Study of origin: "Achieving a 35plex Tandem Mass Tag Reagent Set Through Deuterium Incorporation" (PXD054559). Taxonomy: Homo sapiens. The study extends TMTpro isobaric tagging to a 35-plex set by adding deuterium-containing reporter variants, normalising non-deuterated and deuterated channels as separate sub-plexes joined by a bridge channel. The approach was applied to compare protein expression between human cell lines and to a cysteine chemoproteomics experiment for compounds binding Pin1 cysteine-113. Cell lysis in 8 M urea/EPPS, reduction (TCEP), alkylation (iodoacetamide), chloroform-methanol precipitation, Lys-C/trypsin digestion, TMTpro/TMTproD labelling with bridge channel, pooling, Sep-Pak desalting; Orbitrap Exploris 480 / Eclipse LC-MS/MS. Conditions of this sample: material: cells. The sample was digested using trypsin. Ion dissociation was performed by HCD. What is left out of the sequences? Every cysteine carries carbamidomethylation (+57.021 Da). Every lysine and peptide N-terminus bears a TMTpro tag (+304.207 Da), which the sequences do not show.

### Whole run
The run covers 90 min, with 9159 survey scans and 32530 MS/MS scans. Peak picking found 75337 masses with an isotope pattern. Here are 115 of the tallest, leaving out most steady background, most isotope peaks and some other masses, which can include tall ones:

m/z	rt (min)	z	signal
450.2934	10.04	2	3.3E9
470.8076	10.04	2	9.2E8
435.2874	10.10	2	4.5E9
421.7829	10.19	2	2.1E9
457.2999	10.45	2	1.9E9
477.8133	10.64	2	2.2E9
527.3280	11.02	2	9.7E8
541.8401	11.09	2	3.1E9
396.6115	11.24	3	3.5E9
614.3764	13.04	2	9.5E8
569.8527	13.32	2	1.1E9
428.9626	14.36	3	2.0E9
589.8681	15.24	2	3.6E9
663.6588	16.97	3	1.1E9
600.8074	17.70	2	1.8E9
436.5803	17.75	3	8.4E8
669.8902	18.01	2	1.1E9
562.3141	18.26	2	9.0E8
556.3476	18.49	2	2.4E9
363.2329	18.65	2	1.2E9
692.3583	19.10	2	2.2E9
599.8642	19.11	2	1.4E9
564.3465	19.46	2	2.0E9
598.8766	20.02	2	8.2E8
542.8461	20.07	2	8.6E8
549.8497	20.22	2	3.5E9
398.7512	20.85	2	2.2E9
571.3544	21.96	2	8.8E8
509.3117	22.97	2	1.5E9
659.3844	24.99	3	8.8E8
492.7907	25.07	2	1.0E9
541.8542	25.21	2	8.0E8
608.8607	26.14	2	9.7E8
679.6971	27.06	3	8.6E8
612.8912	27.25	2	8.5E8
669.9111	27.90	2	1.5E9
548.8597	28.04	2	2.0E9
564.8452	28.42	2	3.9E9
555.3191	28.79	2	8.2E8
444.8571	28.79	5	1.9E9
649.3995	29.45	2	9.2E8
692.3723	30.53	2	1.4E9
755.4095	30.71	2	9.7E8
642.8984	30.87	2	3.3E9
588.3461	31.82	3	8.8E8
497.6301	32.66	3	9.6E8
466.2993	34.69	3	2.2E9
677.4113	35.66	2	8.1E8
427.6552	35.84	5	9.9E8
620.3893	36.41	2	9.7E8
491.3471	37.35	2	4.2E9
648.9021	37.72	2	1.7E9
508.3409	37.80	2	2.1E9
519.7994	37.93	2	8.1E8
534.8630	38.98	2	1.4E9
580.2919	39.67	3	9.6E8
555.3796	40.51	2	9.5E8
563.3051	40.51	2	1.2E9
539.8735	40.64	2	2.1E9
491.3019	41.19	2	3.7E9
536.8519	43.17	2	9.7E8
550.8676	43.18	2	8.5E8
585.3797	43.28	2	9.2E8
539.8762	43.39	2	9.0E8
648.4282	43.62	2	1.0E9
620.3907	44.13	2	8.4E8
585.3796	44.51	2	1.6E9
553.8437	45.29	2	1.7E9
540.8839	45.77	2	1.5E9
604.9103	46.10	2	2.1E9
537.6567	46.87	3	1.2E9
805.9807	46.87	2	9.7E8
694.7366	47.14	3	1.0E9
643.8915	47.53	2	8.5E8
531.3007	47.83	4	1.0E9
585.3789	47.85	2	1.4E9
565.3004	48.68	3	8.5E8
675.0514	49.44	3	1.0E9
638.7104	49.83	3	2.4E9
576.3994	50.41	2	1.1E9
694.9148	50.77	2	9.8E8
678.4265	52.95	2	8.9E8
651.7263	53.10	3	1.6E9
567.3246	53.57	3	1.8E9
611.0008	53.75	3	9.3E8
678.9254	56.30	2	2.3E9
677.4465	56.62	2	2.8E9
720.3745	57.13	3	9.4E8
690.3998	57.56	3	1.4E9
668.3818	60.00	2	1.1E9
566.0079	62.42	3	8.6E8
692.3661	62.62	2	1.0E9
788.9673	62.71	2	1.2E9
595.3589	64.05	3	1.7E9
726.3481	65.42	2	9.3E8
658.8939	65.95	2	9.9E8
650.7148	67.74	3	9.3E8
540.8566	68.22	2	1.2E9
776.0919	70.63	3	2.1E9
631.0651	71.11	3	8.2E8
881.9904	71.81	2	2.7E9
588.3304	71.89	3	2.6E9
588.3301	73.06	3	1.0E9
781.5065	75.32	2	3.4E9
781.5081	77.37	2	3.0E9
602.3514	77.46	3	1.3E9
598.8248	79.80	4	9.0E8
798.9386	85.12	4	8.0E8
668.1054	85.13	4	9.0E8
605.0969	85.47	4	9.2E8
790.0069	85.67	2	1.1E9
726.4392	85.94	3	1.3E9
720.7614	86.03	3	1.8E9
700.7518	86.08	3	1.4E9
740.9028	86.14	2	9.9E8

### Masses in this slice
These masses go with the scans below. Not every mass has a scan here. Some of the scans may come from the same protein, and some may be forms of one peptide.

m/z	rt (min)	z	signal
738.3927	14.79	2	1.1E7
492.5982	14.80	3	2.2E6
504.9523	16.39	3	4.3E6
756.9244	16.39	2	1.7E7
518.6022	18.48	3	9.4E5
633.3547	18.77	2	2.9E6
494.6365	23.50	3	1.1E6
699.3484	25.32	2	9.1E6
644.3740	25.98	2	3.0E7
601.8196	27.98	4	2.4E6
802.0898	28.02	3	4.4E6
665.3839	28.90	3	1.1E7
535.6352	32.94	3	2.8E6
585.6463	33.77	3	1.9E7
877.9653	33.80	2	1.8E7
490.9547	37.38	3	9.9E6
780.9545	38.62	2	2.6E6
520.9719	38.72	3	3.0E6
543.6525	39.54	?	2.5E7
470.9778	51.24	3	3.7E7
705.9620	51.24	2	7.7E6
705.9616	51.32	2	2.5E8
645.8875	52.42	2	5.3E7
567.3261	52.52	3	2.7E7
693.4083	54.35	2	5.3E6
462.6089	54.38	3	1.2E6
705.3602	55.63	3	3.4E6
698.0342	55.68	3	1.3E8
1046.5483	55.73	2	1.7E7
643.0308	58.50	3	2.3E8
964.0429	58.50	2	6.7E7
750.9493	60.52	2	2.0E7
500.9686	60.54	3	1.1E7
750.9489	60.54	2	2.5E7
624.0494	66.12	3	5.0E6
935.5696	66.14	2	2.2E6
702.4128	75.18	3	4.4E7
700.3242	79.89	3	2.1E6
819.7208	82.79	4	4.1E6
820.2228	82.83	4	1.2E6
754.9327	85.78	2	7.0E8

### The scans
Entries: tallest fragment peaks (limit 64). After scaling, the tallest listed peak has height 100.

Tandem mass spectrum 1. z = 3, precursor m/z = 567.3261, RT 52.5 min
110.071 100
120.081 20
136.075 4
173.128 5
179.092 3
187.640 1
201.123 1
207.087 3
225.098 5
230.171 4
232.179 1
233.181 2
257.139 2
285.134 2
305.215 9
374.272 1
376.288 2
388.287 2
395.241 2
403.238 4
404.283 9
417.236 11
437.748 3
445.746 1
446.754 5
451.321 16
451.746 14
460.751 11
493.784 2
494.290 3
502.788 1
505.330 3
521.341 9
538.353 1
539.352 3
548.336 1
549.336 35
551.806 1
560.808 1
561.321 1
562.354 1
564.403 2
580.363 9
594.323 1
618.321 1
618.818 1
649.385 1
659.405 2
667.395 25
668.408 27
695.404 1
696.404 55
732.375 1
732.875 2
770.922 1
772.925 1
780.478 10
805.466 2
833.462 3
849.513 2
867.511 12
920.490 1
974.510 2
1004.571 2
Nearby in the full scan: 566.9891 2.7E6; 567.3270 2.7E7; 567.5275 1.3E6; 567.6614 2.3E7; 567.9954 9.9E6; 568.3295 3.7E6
Top candidate: PFFHSLSEK (confidence 99%)
Source protein: Thioredoxin (TXN, P10599)
Matched peaks:
imm. H 110.071
imm. F 120.081
int SL-CO 173.128
int SL 201.123
int HS-H2O 207.087
int HS 225.098
int FH-CO 257.139
int FH 285.134
intact tag 305.215
a1 374.272
b4++ 417.236
y1 451.321
b5-H2O++ 451.746
b5++ 460.751
y6-H2O++ 493.784
y6++ 502.788
a2 521.341
b2 549.336
b7-H2O++ 551.806
b7++ 560.808
p-H2O+++ 561.321
y2-H2O 562.354
y2 580.363
y3-H2O 649.385
y3 667.395
a3 668.408
b3 696.404
y4 780.478
a4 805.466
b4 833.462
y5 867.511
b5 920.490
y6 1004.571

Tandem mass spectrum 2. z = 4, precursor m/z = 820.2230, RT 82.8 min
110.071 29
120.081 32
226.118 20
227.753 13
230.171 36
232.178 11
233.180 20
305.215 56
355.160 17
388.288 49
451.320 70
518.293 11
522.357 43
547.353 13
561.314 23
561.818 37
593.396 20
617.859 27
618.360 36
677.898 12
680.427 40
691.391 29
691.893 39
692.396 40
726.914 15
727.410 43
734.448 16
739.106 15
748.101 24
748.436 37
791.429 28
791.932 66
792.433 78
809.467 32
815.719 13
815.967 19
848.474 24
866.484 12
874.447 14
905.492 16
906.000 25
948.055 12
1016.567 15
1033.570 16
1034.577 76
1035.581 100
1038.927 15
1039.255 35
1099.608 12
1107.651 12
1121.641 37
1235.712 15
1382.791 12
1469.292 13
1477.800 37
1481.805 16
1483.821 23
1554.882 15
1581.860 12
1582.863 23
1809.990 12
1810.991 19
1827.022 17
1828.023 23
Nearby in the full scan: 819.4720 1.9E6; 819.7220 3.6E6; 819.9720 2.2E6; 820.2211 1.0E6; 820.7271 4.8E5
Top candidate: FRPLSSELFAELNKPQESAAK selected as M+3 (confidence 70%) / FRPLSSELFAELN(+0.98)KPQESAAK selected as M+2 (confidence 25%)
Source protein: Origin recognition complex subunit 1 (ORC1, Q13415)
Matched peaks (top candidate):
imm. F 120.081
intact tag 305.215
int PQE 355.160
y1 451.320
y2 522.357
b7++ 561.314
b7++ isotope 561.818
y3 593.396
b8++ 617.859
b8++ isotope 618.360
y4 680.427
b9++ 691.391
b9++ isotope 691.893
b9++ 2nd isotope 692.396
b10++ 726.914
b10++ isotope 727.410
b11++ 791.429
b11++ isotope 791.932
y5-NH3 792.433
y5 809.467
y7-H2O 1016.567
y7 1034.577
y7 isotope 1035.581
b7 1121.641
b11 1581.860
b11 isotope 1582.863

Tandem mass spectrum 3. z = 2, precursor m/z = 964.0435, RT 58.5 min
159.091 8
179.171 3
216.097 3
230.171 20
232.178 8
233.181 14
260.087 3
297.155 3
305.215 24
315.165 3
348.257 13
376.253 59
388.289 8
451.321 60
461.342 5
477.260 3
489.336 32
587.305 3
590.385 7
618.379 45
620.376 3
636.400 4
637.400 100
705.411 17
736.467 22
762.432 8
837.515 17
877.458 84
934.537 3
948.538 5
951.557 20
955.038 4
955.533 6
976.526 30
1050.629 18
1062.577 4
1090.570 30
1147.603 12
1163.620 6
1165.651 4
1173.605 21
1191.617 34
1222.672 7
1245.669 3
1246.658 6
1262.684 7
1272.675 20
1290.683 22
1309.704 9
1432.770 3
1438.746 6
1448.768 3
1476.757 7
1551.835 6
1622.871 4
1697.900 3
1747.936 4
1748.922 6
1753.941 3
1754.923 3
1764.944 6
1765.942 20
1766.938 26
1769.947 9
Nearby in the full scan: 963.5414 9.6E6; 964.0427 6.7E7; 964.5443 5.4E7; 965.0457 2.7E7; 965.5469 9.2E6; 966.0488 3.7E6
Top candidate: ALESGDVNTVWK (confidence 99%)
Source protein: Ras GTPase-activating-like protein IQGAP1 (IQGAP1, P46940)
Matched peaks:
imm. W 159.091
int NT 216.097
int SGD 260.087
int VNT-H2O 297.155
intact tag 305.215
int VNT 315.165
a1 348.257
b1 376.253
y1 451.321
a2 461.342
b2 489.336
a3 590.385
b3 618.379
y2-NH3 620.376
y2 637.400
b4 705.411
y3 736.467
b5 762.432
y4 837.515
b6 877.458
y5-NH3 934.537
a7 948.538
y5 951.557
p-H2O++ 955.038
p-NH3++ 955.533
b7 976.526
y6 1050.629
a8 1062.577
b8 1090.570
a9 1163.620
y7 1165.651
b9-H2O 1173.605
b9 1191.617
y8 1222.672
a10 1262.684
b10-H2O 1272.675
b10 1290.683
y9 1309.704
y10 1438.746
a11 1448.768
b11 1476.757
y11 1551.835

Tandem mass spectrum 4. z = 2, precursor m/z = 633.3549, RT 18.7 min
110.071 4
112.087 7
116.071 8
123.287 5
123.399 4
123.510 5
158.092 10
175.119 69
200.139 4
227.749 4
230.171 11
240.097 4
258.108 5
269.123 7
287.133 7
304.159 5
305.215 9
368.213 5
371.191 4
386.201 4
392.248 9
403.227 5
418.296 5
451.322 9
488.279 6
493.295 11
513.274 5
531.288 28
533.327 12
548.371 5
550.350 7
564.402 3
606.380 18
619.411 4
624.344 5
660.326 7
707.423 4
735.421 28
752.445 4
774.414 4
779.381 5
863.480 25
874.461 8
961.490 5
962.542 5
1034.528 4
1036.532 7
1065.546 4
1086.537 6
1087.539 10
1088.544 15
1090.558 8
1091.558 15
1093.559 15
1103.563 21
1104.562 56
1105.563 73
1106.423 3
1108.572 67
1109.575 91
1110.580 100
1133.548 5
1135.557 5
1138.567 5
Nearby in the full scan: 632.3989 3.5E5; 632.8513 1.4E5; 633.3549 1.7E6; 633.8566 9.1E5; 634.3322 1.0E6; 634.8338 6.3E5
Top candidate: STLEQVER (confidence 99%)
Source protein: Centrosome-associated protein CEP250 (CEP250, Q9BV73)
Matched peaks:
imm. R-NH3 112.087
y1-NH3 158.092
y1 175.119
y2-NH3 287.133
y2 304.159
intact tag 305.215
int LEQ 371.191
y3-NH3 386.201
b1 392.248
y3 403.227
b2 493.295
y4-H2O 513.274
y4 531.288
b3 606.380
p-H2O++ 624.344
y5 660.326
a4 707.423
b4 735.421
b5 863.480
y7 874.461
b6 962.542

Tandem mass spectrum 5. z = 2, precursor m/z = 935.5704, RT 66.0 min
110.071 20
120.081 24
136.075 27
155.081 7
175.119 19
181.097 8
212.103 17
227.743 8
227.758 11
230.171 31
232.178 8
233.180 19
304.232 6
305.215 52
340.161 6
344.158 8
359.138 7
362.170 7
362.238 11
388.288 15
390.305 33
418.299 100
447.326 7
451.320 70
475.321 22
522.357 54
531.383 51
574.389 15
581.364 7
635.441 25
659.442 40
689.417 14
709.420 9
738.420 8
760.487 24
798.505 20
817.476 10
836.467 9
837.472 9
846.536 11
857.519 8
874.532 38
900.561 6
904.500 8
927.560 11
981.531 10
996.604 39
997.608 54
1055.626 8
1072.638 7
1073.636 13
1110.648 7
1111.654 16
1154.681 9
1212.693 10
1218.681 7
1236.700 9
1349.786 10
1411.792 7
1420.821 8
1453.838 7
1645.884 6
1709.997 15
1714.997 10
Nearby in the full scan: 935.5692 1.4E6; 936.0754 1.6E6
Top candidate: LLQTNPTYLAK (confidence 99%)
Source protein: Ras GTPase-activating-like protein IQGAP1 (IQGAP1, P46940)
Matched peaks:
imm. Y 136.075
int NP 212.103
intact tag 305.215
int QTN 344.158
int PTY 362.170
a1 390.305
b1 418.299
y1 451.320
y2 522.357
b2 531.383
y3 635.441
b3 659.442
b4 760.487
y4 798.505
a5 846.536
b5 874.532
y6 996.604
b7 1072.638
y7 1110.648

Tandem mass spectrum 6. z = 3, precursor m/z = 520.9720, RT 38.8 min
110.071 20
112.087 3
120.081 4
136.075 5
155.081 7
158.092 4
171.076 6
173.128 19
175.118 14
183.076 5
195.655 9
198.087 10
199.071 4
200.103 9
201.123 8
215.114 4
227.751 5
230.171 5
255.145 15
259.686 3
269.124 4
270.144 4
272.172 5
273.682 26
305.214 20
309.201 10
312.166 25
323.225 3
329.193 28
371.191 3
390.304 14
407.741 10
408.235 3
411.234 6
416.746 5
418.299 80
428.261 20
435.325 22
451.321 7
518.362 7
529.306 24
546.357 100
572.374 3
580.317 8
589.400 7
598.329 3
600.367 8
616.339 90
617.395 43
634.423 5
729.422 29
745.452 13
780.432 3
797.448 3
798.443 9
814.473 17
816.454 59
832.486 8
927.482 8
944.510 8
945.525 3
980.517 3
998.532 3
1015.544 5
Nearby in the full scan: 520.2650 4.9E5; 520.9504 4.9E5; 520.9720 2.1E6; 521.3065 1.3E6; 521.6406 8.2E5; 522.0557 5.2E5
Top candidate: LQAQSLSTVGPR (confidence 99%)
Source protein: U4/U6.U5 tri-snRNP-associated protein 1 (SART1, O43290)
Matched peaks:
imm. R-NH3 112.087
int GP 155.081
y1-NH3 158.092
int SL-CO 173.128
y1 175.118
int QA 200.103
int SL 201.123
y2-NH3 255.145
y2 272.172
intact tag 305.214
y3-NH3 312.166
y3 329.193
a1 390.304
y4-NH3 411.234
b1 418.299
y4 428.261
a2 518.362
y5 529.306
b2 546.357
a3 589.400
y6-H2O 598.329
b3-NH3 600.367
y6 616.339
b3 617.395
y7 729.422
b4 745.452
y8-H2O 798.443
b5-H2O 814.473
y8 816.454
b5 832.486
y9-NH3 927.482
y9 944.510
y10-NH3 998.532
y10 1015.544

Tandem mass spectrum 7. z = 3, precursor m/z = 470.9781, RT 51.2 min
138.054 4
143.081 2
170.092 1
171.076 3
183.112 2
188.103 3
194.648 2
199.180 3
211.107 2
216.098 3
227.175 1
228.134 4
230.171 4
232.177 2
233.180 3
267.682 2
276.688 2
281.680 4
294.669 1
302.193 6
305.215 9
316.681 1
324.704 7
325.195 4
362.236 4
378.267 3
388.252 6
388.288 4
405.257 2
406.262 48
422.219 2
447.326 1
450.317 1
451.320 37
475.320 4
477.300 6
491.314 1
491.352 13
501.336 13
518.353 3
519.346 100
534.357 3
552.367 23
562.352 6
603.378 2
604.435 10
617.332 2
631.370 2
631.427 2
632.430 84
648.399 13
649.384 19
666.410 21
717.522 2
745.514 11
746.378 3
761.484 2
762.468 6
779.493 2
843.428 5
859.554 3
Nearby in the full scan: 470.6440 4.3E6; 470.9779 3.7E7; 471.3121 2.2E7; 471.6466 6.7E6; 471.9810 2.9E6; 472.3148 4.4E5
Top candidate: TILLNTK (confidence 98%)
Source protein: Ras GTPase-activating-like protein IQGAP1 (IQGAP1, P46940)
Matched peaks:
int NT-CO 188.103
int IL-CO 199.180
int NT 216.098
int IL 227.175
int LN 228.134
y2-H2O++ 267.682
y2++ 276.688
intact tag 305.215
y3-H2O++ 324.704
y3-NH3++ 325.195
a1 378.267
b1 406.262
y1 451.320
a2 491.352
b2-H2O 501.336
b2 519.346
y2-H2O 534.357
y2 552.367
a3 604.435
b3 632.430
y3-H2O 648.399
y3-NH3 649.384
y3 666.410
a4 717.522
b4 745.514
y4-H2O 761.484
y4-NH3 762.468
y4 779.493
b5 859.554

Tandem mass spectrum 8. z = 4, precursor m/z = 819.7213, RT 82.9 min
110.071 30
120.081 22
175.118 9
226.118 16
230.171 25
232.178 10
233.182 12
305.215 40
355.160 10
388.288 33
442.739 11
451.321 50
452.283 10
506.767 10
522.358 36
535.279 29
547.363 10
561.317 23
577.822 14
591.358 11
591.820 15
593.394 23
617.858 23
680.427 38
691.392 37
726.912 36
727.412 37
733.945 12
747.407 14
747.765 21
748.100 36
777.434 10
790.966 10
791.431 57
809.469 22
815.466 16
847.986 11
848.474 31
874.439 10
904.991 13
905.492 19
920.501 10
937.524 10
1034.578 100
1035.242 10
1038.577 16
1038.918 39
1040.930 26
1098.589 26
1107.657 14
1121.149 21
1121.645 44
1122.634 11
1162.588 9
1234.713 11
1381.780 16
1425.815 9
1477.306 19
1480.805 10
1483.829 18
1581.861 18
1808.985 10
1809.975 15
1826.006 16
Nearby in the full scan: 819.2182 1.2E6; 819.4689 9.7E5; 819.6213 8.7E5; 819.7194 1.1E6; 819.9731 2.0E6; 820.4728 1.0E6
Top candidate: FRPLSSELFAELNKPQESAAK selected as M+1 (confidence 99%)
Source protein: Origin recognition complex subunit 1 (ORC1, Q13415)
Matched peaks:
imm. F 120.081
int PQ 226.118
intact tag 305.215
int PQE 355.160
y1 451.321
b1 452.283
y2 522.358
b7++ 561.317
b2-NH3 591.358
y3 593.394
b8++ 617.858
y4 680.427
b9++ 691.392
b10++ 726.912
b10++ isotope 727.412
y8++ 733.945
b14+++ 747.765
b14+++ isotope 748.100
y9++ 790.966
b11++ 791.431
y5 809.469
b13++ 904.991
b13++ isotope 905.492
y6-NH3 920.501
y6 937.524
y7 1034.578
b14++ 1121.149
b14++ isotope 1121.645
b8 1234.713
b9 1381.780
b11 1581.861
b13 1808.985
b13 isotope 1809.975

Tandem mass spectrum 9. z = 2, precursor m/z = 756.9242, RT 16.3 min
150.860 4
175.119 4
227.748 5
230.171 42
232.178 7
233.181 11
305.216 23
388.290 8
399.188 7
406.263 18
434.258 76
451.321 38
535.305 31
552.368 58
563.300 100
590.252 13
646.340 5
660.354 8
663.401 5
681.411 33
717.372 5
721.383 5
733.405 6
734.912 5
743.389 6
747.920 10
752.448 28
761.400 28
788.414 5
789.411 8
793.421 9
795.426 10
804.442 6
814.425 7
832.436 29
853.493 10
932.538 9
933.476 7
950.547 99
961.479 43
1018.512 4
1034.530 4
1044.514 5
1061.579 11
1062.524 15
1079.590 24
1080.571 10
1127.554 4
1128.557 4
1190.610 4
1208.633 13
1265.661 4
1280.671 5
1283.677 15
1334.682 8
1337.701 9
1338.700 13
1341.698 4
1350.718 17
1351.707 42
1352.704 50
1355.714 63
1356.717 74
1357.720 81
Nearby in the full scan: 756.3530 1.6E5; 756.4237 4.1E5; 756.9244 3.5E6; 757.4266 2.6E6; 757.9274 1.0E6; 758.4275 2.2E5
Top candidate: EEPTAETK (confidence 99%)
Source protein: tRNA (adenine(58)-N(1))-methyltransferase non-catalytic subunit TRM6 (TRMT6, Q9UJA5)
Matched peaks:
intact tag 305.216
int EPTA 399.188
a1 406.263
b1 434.258
y1 451.321
a2 535.305
y2 552.368
b2 563.300
b3 660.354
y3-H2O 663.401
y3 681.411
a4 733.405
b4-H2O 743.389
p-H2O++ 747.920
y4 752.448
b4 761.400
a5 804.442
b5-H2O 814.425
b5 832.436
y5 853.493
y6-H2O 932.538
y6 950.547
b6 961.479
a7 1034.530
b7-H2O 1044.514
y7-H2O 1061.579
b7 1062.524
y7 1079.590

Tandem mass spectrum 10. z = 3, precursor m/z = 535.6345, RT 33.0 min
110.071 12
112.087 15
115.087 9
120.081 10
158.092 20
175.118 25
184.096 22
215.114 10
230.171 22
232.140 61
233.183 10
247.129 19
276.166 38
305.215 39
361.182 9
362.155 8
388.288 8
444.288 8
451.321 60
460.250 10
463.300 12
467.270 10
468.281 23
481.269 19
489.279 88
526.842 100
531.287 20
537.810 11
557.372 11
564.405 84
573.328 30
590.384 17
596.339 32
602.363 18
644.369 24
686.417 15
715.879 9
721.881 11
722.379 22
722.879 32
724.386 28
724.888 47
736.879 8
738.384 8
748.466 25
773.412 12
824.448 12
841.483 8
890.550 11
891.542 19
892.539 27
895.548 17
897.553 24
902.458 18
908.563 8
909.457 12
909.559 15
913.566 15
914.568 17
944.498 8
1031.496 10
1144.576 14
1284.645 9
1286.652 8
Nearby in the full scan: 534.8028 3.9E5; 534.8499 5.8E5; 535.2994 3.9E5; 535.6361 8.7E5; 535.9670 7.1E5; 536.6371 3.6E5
Top candidate: RLEEELAVEGR (confidence 99%)
Source protein: Centrosome-associated protein CEP250 (CEP250, Q9BV73)
Matched peaks:
imm. R-NH3 112.087
y1-NH3 158.092
y1 175.118
y2-NH3 215.114
y2 232.140
intact tag 305.215
y3 361.182
y4 460.250
b5++ 481.269
y5 531.287
b6++ 537.810
b2-NH3 557.372
b7++ 573.328
y6 644.369
b3-NH3 686.417
y7 773.412
y8 902.458
b5-NH3 944.498
y9 1031.496
y10 1144.576

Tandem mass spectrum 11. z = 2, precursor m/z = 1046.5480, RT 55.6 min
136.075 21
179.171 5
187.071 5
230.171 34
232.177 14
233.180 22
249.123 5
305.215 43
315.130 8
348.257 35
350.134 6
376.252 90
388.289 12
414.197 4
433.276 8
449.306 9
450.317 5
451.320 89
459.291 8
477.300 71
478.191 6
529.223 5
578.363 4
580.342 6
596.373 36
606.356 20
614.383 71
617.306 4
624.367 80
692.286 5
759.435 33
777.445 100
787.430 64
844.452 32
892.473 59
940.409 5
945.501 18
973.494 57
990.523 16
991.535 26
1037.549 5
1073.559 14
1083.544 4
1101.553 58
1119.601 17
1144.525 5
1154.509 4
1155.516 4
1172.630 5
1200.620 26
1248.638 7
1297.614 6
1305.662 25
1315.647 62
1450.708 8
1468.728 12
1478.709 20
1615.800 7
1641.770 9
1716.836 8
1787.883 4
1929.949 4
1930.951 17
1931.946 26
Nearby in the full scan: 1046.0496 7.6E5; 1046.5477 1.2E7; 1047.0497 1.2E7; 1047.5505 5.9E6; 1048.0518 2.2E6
Top candidate: ATFYGEQVDYYK (confidence 99%)
Source protein: Ras GTPase-activating-like protein IQGAP1 (IQGAP1, P46940)
Matched peaks:
imm. Y 136.075
int GE 187.071
int TF 249.123
intact tag 305.215
int GEQ 315.130
a1 348.257
int YGE 350.134
b1 376.252
int GEQV 414.197
a2 449.306
y1 451.320
b2-H2O 459.291
b2 477.300
int YGEQ 478.191
a3 596.373
b3-H2O 606.356
y2 614.383
b3 624.367
y3-H2O 759.435
y3 777.445
b4 787.430
b5 844.452
y4 892.473
a6 945.501
b6 973.494
y5 991.535
p-H2O++ 1037.549
a7 1073.559
b7-H2O 1083.544
b7 1101.553
y6 1119.601
a8 1172.630
b8 1200.620
y7 1248.638
y8 1305.662
b9 1315.647
y9-H2O 1450.708
y9 1468.728
b10 1478.709
y10 1615.800
b11 1641.770
y11 1716.836

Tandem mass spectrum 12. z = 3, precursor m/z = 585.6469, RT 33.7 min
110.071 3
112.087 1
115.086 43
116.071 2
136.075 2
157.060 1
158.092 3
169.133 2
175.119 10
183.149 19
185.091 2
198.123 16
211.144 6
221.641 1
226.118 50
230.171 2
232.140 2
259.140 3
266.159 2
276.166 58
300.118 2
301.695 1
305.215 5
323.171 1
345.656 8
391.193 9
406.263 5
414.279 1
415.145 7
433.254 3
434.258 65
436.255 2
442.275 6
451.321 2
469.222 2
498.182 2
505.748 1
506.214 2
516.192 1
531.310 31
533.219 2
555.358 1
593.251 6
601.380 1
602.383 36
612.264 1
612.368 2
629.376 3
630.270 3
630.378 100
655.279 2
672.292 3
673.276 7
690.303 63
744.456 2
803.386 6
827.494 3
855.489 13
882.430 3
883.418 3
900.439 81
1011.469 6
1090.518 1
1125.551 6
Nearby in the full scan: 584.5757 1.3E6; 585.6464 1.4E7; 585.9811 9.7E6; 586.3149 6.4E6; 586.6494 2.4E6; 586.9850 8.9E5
Top candidate: EPVPQPLPSDDTR (confidence 99%)
Source protein: U4/U6.U5 tri-snRNP-associated protein 1 (SART1, O43290)
Matched peaks:
imm. R-NH3 112.087
y1-NH3 158.092
y1 175.119
int PL-CO 183.149
int PS 185.091
int PQ-CO 198.123
int PL 211.144
int PQ 226.118
y2-NH3 259.140
y2 276.166
int PSD 300.118
intact tag 305.215
int PQP 323.171
y6++ 345.656
y3 391.193
a1 406.263
int PSDD 415.145
b1 434.258
int PQPL 436.255
y9-H2O++ 505.748
y4 506.214
int PSDDT 516.192
b2 531.310
y5 593.251
a3 602.383
b3-H2O 612.368
b3 630.378
y6-H2O 672.292
y6-NH3 673.276
y6 690.303
y7 803.386
a5 827.494
b5 855.489
y8-H2O 882.430
y8-NH3 883.418
y8 900.439
y9-NH3 1011.469
y10 1125.551

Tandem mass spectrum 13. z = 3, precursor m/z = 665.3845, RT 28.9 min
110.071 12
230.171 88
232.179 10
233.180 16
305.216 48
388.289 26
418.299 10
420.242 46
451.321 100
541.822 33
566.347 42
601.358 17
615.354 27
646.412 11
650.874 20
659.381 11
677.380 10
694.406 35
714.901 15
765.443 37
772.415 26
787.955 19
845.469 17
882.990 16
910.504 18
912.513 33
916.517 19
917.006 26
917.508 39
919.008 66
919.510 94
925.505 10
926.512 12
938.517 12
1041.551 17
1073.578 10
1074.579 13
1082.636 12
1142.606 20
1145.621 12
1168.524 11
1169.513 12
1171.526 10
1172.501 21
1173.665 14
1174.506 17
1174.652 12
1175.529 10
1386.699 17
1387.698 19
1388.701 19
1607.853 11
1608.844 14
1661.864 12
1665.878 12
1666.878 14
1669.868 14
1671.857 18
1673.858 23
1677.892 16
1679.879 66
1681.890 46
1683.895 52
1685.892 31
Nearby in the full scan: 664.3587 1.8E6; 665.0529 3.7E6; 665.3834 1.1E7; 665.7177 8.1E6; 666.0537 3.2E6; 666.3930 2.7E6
Top candidate: DKTEFAQDK (confidence 99%)
Source protein: tRNA (adenine(58)-N(1))-methyltransferase non-catalytic subunit TRM6 (TRMT6, Q9UJA5)
Matched peaks:
intact tag 305.216
b1 420.242
y1 451.321
b4++ 541.822
y2 566.347
b5++ 615.354
b6++ 650.874
p-H2O+++ 659.381
y3-NH3 677.380
y3 694.406
b7++ 714.901
y4 765.443
b8++ 772.415
y8++ 787.955
y5 912.513
y6 1041.551
b4 1082.636
y7 1142.606

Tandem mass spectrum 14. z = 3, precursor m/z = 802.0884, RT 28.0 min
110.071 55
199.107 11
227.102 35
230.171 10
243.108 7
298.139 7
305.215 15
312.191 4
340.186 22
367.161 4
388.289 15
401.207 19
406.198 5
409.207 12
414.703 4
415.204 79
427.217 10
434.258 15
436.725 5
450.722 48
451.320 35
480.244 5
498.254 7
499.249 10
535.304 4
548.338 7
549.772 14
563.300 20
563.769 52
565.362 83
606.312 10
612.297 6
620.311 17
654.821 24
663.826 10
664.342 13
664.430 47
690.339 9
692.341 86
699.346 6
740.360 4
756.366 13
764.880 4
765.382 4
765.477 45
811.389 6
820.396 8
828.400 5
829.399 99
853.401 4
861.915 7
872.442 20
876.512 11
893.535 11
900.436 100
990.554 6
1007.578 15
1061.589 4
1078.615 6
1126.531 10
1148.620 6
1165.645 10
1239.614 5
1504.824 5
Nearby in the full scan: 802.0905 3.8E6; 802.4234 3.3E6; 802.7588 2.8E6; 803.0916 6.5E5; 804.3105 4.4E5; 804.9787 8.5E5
Top candidate: EEEHAPELSANQTVNK (confidence 99%)
Source protein: G patch domain-containing protein 1 (GPATCH1, Q9BRR8)
Matched peaks:
imm. H 110.071
int PE-CO 199.107
int PE 227.102
int NQ 243.108
int APE 298.139
intact tag 305.215
int PEL 340.186
b4-H2O++ 406.198
b4++ 415.204
int PELS 427.217
b1 434.258
b5++ 450.722
y1 451.320
int PELSA 498.254
b6++ 499.249
a2 535.304
y2-NH3 548.338
b2 563.300
b7++ 563.769
y2 565.362
int PELSAN 612.297
b8++ 620.311
b9-H2O++ 654.821
b9++ 663.826
a3 664.342
y3 664.430
b10-H2O++ 690.339
b3 692.341
b10++ 699.346
b11++ 756.366
y4 765.477
b4-H2O 811.389
b12++ 820.396
b4 829.399
b13-H2O++ 861.915
a5 872.442
y5-NH3 876.512
y5 893.535
b5 900.436
y6-NH3 990.554
y6 1007.578
y7-NH3 1061.589
y7 1078.615
b7 1126.531
y8-NH3 1148.620
y8 1165.645
b8 1239.614
y11 1504.824

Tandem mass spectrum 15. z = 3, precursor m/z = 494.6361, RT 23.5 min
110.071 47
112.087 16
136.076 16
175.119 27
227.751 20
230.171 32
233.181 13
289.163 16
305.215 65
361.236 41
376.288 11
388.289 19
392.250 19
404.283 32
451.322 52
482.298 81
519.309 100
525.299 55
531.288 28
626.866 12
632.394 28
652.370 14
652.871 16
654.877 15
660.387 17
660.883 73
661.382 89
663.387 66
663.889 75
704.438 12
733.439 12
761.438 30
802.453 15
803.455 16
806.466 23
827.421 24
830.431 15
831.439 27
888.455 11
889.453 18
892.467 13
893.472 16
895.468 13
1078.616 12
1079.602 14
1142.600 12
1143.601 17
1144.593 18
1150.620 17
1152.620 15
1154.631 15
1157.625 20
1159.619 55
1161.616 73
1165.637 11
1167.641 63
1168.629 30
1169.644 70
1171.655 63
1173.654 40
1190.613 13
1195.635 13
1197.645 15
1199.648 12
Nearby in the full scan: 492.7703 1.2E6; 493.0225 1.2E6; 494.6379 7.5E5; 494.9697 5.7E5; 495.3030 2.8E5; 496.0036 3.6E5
Top candidate: VDLERNK (confidence 65%) / something unlisted (confidence 35%)
Source protein: Myosin-3 (MYH3, P11055), if the peptide is right
Matched peaks:
imm. R-NH3 112.087
intact tag 305.215
y3++ 361.236
a1 376.288
b1 404.283
y1 451.322
y5++ 482.298
b2 519.309
b3 632.394
y3-NH3 704.438
a4 733.439
b4 761.438
y6 1078.616

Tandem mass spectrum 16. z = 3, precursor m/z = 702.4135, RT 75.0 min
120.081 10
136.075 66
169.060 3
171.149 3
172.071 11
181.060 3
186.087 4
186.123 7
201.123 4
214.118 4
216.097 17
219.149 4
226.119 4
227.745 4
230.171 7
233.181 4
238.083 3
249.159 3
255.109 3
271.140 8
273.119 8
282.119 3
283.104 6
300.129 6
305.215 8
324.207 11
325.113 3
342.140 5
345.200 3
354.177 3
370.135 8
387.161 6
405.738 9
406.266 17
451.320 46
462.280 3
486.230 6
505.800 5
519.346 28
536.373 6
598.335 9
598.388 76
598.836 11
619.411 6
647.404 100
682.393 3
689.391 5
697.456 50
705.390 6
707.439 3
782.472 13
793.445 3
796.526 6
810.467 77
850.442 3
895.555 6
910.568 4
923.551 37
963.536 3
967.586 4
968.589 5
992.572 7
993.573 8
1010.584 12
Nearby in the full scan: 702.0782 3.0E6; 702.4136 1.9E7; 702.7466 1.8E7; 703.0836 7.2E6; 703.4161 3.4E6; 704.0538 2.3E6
Top candidate: TLQYLSQGNVVFK (confidence 99%)
Source protein: Small ribosomal subunit protein mS25 (MRPS25, P82663)
Matched peaks:
imm. F 120.081
imm. Y 136.075
int GN 172.071
int QG 186.087
int NV-CO 186.123
int LS 201.123
int NV 214.118
int SQ 216.097
int SQG-H2O 255.109
int GNV 271.140
int SQG 273.119
int QGN 300.129
intact tag 305.215
int SQGN 387.161
b1 406.266
y1 451.320
b2 519.346
y2 598.388
a3 619.411
b3 647.404
y3 697.456
a4 782.472
b4-NH3 793.445
y4 796.526
b4 810.467
a5 895.555
y5 910.568
b5 923.551
y6 967.586
b6-H2O 992.572
b6-H2O isotope 993.573
b6 1010.584

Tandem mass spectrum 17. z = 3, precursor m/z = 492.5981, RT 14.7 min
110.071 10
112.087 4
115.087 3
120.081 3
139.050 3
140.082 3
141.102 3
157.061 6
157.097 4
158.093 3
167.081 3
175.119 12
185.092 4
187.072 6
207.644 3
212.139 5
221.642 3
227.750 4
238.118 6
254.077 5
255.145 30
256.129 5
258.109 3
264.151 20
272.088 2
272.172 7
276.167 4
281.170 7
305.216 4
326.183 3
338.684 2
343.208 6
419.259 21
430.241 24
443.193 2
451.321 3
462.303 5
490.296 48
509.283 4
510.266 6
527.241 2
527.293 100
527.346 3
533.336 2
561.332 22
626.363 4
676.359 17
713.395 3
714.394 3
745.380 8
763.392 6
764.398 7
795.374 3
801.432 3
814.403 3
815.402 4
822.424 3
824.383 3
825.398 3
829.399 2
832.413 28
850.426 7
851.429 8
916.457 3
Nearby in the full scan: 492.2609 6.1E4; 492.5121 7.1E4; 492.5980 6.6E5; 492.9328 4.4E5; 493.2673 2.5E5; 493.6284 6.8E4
Top candidate: NAADSSVPSAPR (confidence 99%)
Source protein: Kunitz-type protease inhibitor 2 (SPINT2, O43291)
Matched peaks:
imm. R-NH3 112.087
int PS-CO 157.097
y1-NH3 158.093
int PS-H2O 167.081
y1 175.119
int PS 185.092
int AD 187.072
int PSA-H2O 238.118
y2-NH3 255.145
int PSA 256.129
int AAD 258.109
y5++ 264.151
y2 272.172
intact tag 305.216
y3-NH3 326.183
y3 343.208
b1 419.259
y4 430.241
a2 462.303
b2 490.296
y5-H2O 509.283
y5-NH3 510.266
y5 527.293
a3 533.336
b3 561.332
y6 626.363
b4 676.359
y7 713.395
b5-H2O 745.380
b5 763.392
a6 822.424
b6-H2O 832.413
b6 850.426

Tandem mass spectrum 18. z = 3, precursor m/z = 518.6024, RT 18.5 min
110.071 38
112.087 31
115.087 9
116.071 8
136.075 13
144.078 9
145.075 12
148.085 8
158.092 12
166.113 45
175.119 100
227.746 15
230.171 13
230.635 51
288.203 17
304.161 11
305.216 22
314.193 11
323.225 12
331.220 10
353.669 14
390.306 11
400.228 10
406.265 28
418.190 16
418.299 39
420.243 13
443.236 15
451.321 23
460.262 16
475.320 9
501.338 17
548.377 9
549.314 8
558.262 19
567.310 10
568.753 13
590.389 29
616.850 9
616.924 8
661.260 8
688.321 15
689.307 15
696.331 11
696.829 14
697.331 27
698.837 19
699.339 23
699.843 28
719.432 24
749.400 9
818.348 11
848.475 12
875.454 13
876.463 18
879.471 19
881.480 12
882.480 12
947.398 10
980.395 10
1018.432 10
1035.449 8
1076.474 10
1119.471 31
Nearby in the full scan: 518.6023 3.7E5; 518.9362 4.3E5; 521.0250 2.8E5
Top candidate: LTAEEMDERR (confidence 99%)
Source protein: Ras GTPase-activating-like protein IQGAP1 (IQGAP1, P46940)
Matched peaks:
imm. R-NH3 112.087
y1-NH3 158.092
y2++ 166.113
y1 175.119
y3++ 230.635
intact tag 305.216
y2-NH3 314.193
y2 331.220
y5++ 353.669
a1 390.306
y6++ 418.190
b1 418.299
y3-NH3 443.236
y3 460.262
b2-H2O 501.338
y4-NH3 558.262
y9++ 568.753
b3 590.389
y5-H2O 688.321
y5-NH3 689.307
b4 719.432
y6-NH3 818.348
b5 848.475
y7-NH3 947.398
y8-NH3 1018.432
y8 1035.449
y9-NH3 1119.471

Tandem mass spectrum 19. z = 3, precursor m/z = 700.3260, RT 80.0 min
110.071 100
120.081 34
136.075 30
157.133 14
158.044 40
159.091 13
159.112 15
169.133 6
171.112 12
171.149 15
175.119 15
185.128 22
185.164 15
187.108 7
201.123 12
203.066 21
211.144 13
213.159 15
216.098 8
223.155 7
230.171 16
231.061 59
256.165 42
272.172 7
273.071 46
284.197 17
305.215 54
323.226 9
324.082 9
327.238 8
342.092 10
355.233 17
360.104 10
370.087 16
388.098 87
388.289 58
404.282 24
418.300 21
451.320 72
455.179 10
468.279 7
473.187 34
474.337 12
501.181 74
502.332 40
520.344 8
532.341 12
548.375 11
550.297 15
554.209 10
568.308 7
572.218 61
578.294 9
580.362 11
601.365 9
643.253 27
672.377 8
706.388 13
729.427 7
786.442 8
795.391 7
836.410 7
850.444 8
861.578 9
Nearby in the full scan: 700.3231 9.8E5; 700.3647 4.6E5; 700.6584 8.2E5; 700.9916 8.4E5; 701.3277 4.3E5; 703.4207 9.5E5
Top candidate: not identified

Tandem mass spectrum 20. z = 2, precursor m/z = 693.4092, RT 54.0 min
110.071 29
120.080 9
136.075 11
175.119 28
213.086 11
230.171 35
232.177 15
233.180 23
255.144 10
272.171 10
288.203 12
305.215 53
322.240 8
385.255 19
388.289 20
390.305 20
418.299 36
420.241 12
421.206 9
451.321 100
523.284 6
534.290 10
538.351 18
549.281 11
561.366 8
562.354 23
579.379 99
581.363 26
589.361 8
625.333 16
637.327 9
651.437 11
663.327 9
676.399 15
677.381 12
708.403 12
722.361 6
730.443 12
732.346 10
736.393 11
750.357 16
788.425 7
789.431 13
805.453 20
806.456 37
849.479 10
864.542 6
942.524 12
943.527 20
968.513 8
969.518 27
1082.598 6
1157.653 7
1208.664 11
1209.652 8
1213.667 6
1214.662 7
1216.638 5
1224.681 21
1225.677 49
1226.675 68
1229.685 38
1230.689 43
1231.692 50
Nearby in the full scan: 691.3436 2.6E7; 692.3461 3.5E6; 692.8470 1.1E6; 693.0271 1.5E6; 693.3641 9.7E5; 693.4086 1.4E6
Top candidate: IYPPPELPR (confidence 99%)
Source protein: G patch domain-containing protein 1 (GPATCH1, Q9BRR8)
Matched peaks:
imm. Y 136.075
y1 175.119
y2-NH3 255.144
y2 272.171
intact tag 305.215
y3 385.255
a1 390.305
b1 418.299
b2 581.363
y6 708.403
y7-NH3 788.425
y7 805.453
y8 968.513
Probable second peptide in the scan: DENSINGTPDITVEIR, 3+, precursor 693.03. Ions: y2 288.203, b2 549.281, b3 663.327, y6 730.443, b4 750.357, y8 942.524

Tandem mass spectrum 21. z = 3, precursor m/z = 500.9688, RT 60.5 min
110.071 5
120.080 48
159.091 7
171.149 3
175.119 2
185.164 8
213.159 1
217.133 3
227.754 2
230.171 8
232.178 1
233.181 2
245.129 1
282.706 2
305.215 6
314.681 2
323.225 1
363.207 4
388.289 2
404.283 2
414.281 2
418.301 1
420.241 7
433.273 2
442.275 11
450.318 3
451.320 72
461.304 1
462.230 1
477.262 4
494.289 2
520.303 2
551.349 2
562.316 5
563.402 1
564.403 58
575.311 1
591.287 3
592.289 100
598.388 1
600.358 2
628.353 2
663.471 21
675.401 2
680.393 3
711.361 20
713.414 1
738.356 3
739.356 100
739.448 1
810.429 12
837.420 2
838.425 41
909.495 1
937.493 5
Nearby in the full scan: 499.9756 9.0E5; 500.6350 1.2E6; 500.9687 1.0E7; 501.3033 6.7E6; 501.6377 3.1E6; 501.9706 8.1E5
Top candidate: DGDFVVLK (confidence 99%)
Source protein: tRNA (adenine(58)-N(1))-methyltransferase non-catalytic subunit TRM6 (TRMT6, Q9UJA5)
Matched peaks:
imm. F 120.080
int VL-CO 185.164
int VL 213.159
y2++ 282.706
intact tag 305.215
b1 420.241
y1 451.320
b2 477.262
y2 564.403
b3 592.289
y3 663.471
a4 711.361
b4 739.356
a5 810.429
b5 838.425
a6 909.495
b6 937.493

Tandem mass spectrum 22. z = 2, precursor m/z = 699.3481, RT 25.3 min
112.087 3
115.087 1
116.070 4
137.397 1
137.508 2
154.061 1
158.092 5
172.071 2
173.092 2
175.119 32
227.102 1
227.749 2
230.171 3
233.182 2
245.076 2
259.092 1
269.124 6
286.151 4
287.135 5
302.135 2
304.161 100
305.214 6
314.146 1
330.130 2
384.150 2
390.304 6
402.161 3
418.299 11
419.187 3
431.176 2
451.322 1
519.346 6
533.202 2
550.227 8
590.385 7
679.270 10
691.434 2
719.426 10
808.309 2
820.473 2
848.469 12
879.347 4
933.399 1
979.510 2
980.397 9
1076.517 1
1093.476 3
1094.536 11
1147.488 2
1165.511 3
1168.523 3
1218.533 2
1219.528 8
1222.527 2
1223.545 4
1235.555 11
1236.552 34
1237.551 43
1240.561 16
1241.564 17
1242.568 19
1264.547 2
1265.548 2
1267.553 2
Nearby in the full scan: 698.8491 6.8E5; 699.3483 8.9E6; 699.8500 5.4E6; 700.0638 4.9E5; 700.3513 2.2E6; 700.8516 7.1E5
Compared with scan 18, this peptide measures about 156.10 Da lighter. Shared peaks include that scan's b1, b3, b4, b5 and y1. Shifted by that mass: that scan's y3 to 304.161 (y2 here), y8 to 879.347 (y7 here).
Top candidate: LTAEEMDER (confidence 99%)
Source protein: Ras GTPase-activating-like protein IQGAP1 (IQGAP1, P46940)
Matched peaks:
imm. R-NH3 112.087
y1-NH3 158.092
int TA 173.092
y1 175.119
int DE 245.076
int EE 259.092
y2-H2O 286.151
y2-NH3 287.135
int TAE 302.135
y2 304.161
intact tag 305.214
int AEE 330.130
a1 390.304
y3-NH3 402.161
b1 418.299
y3 419.187
y7-H2O++ 431.176
b2 519.346
y4-NH3 533.202
y4 550.227
b3 590.385
y5 679.270
a4 691.434
b4 719.426
y6 808.309
a5 820.473
b5 848.469
y7 879.347
b6 979.510
y8 980.397
b7-H2O 1076.517
b7 1094.536

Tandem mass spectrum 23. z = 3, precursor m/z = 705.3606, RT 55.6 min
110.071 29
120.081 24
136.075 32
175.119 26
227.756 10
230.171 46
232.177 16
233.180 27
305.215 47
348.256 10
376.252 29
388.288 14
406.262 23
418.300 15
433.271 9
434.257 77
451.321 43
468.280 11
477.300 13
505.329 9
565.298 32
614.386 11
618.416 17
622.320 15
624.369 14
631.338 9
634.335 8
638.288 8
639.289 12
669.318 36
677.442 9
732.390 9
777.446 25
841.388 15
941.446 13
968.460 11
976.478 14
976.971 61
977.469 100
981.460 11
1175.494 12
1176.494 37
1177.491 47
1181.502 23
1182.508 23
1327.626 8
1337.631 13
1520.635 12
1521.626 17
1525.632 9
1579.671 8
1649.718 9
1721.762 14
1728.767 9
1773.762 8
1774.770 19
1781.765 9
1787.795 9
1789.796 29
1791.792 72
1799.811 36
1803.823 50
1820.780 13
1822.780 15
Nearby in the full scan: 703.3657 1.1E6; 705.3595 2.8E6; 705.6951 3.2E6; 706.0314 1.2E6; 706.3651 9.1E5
Against scan 11, this peptide measures about 21.98 Da heavier. Recurring here: that scan's b1, b2, b3, y1, y2 and y3. Moved by the same mass: that scan's b9 to 1337.631.
Top candidate: ATFYGEQVDYYK and a sodium ion in place of a proton (+21.982 Da), position not fixed by the fragments (confidence 75%) / something unlisted (confidence 25%)
Source protein: Ras GTPase-activating-like protein IQGAP1 (IQGAP1, P46940), if the peptide is right
Matched peaks:
imm. F 120.081
imm. Y 136.075
intact tag 305.215
a1 348.256
b1 376.252
y1 451.321
b2 477.300
y2 614.386
b3 624.369
y3 777.446
b9 1337.631

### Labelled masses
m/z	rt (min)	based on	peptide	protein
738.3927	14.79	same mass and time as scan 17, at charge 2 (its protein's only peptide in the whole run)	NAADSSVPSAPR	SPINT2 (rests on one peptide)
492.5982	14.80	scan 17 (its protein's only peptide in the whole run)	NAADSSVPSAPR	SPINT2 (rests on one peptide)
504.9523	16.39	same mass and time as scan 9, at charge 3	EEPTAETK	TRMT6
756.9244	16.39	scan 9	EEPTAETK	TRMT6
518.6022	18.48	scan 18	LTAEEMDERR	IQGAP1
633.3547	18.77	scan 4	STLEQVER	CEP250
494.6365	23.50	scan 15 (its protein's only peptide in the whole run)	VDLERNK (uncertain)	MYH3, if the peptide is right (rests on one peptide)
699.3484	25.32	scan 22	LTAEEMDER	IQGAP1
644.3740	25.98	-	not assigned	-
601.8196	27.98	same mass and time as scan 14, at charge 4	EEEHAPELSANQTVNK	GPATCH1
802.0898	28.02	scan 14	EEEHAPELSANQTVNK	GPATCH1
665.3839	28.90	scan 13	DKTEFAQDK	TRMT6
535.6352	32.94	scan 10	RLEEELAVEGR	CEP250
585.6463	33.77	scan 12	EPVPQPLPSDDTR	SART1
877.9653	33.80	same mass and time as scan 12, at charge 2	EPVPQPLPSDDTR	SART1
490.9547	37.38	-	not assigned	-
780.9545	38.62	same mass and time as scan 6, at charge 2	LQAQSLSTVGPR	SART1
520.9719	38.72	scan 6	LQAQSLSTVGPR	SART1
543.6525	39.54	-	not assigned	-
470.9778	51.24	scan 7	TILLNTK	IQGAP1
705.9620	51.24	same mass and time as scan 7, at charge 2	TILLNTK	IQGAP1
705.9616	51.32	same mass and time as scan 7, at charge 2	TILLNTK	IQGAP1
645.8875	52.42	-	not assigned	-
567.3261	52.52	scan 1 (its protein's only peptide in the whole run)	PFFHSLSEK	TXN (rests on one peptide)
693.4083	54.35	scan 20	IYPPPELPR	GPATCH1
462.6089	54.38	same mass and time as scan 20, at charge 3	IYPPPELPR	GPATCH1
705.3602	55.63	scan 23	ATFYGEQVDYYK plus a sodium ion in place of a proton (+21.982 Da), site not determined (uncertain)	IQGAP1, if the peptide is right
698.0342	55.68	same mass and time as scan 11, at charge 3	ATFYGEQVDYYK	IQGAP1
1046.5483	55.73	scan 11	ATFYGEQVDYYK	IQGAP1
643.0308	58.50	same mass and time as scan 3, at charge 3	ALESGDVNTVWK	IQGAP1
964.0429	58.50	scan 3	ALESGDVNTVWK	IQGAP1
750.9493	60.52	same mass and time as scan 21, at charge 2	DGDFVVLK	TRMT6
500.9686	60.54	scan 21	DGDFVVLK	TRMT6
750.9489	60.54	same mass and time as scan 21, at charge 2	DGDFVVLK	TRMT6
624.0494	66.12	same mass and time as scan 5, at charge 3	LLQTNPTYLAK	IQGAP1
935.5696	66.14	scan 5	LLQTNPTYLAK	IQGAP1
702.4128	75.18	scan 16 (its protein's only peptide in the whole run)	TLQYLSQGNVVFK	MRPS25 (rests on one peptide)
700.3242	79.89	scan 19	not assigned	-
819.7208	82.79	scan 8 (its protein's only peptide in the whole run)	FRPLSSELFAELNKPQESAAK selected as M+1	ORC1 (rests on one peptide)
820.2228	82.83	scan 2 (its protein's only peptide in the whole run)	FRPLSSELFAELNKPQESAAK selected as M+3 (uncertain)	ORC1 (rests on one peptide)
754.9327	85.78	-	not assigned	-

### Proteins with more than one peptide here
- Scans 3, 5, 7, 11, 18 and 22: 6 peptides of Ras GTPase-activating-like protein IQGAP1 (IQGAP1, P46940). These scans cover residues 26-35, 466-477, 978-988, 1383-1389 and 1517-1528 of its 1657 residues. Scan 23 may belong here too.
- Scans 4 and 10: 2 peptides of Centrosome-associated protein CEP250 (CEP250, Q9BV73). These scans cover residues 1870-1880 and 2298-2305 of its 2442 residues.
- Scans 6 and 12: 2 peptides of U4/U6.U5 tri-snRNP-associated protein 1 (SART1, O43290). These scans cover residues 374-385 and 455-467 of its 800 residues.
- Scans 9, 13 and 21: 3 peptides of tRNA (adenine(58)-N(1))-methyltransferase non-catalytic subunit TRM6 (TRMT6, Q9UJA5). These scans cover residues 22-29, 81-88 and 137-145 of its 497 residues.
- Scans 14 and 20: 2 peptides of G patch domain-containing protein 1 (GPATCH1, Q9BRR8). These scans cover residues 361-369 and 721-736 of its 931 residues.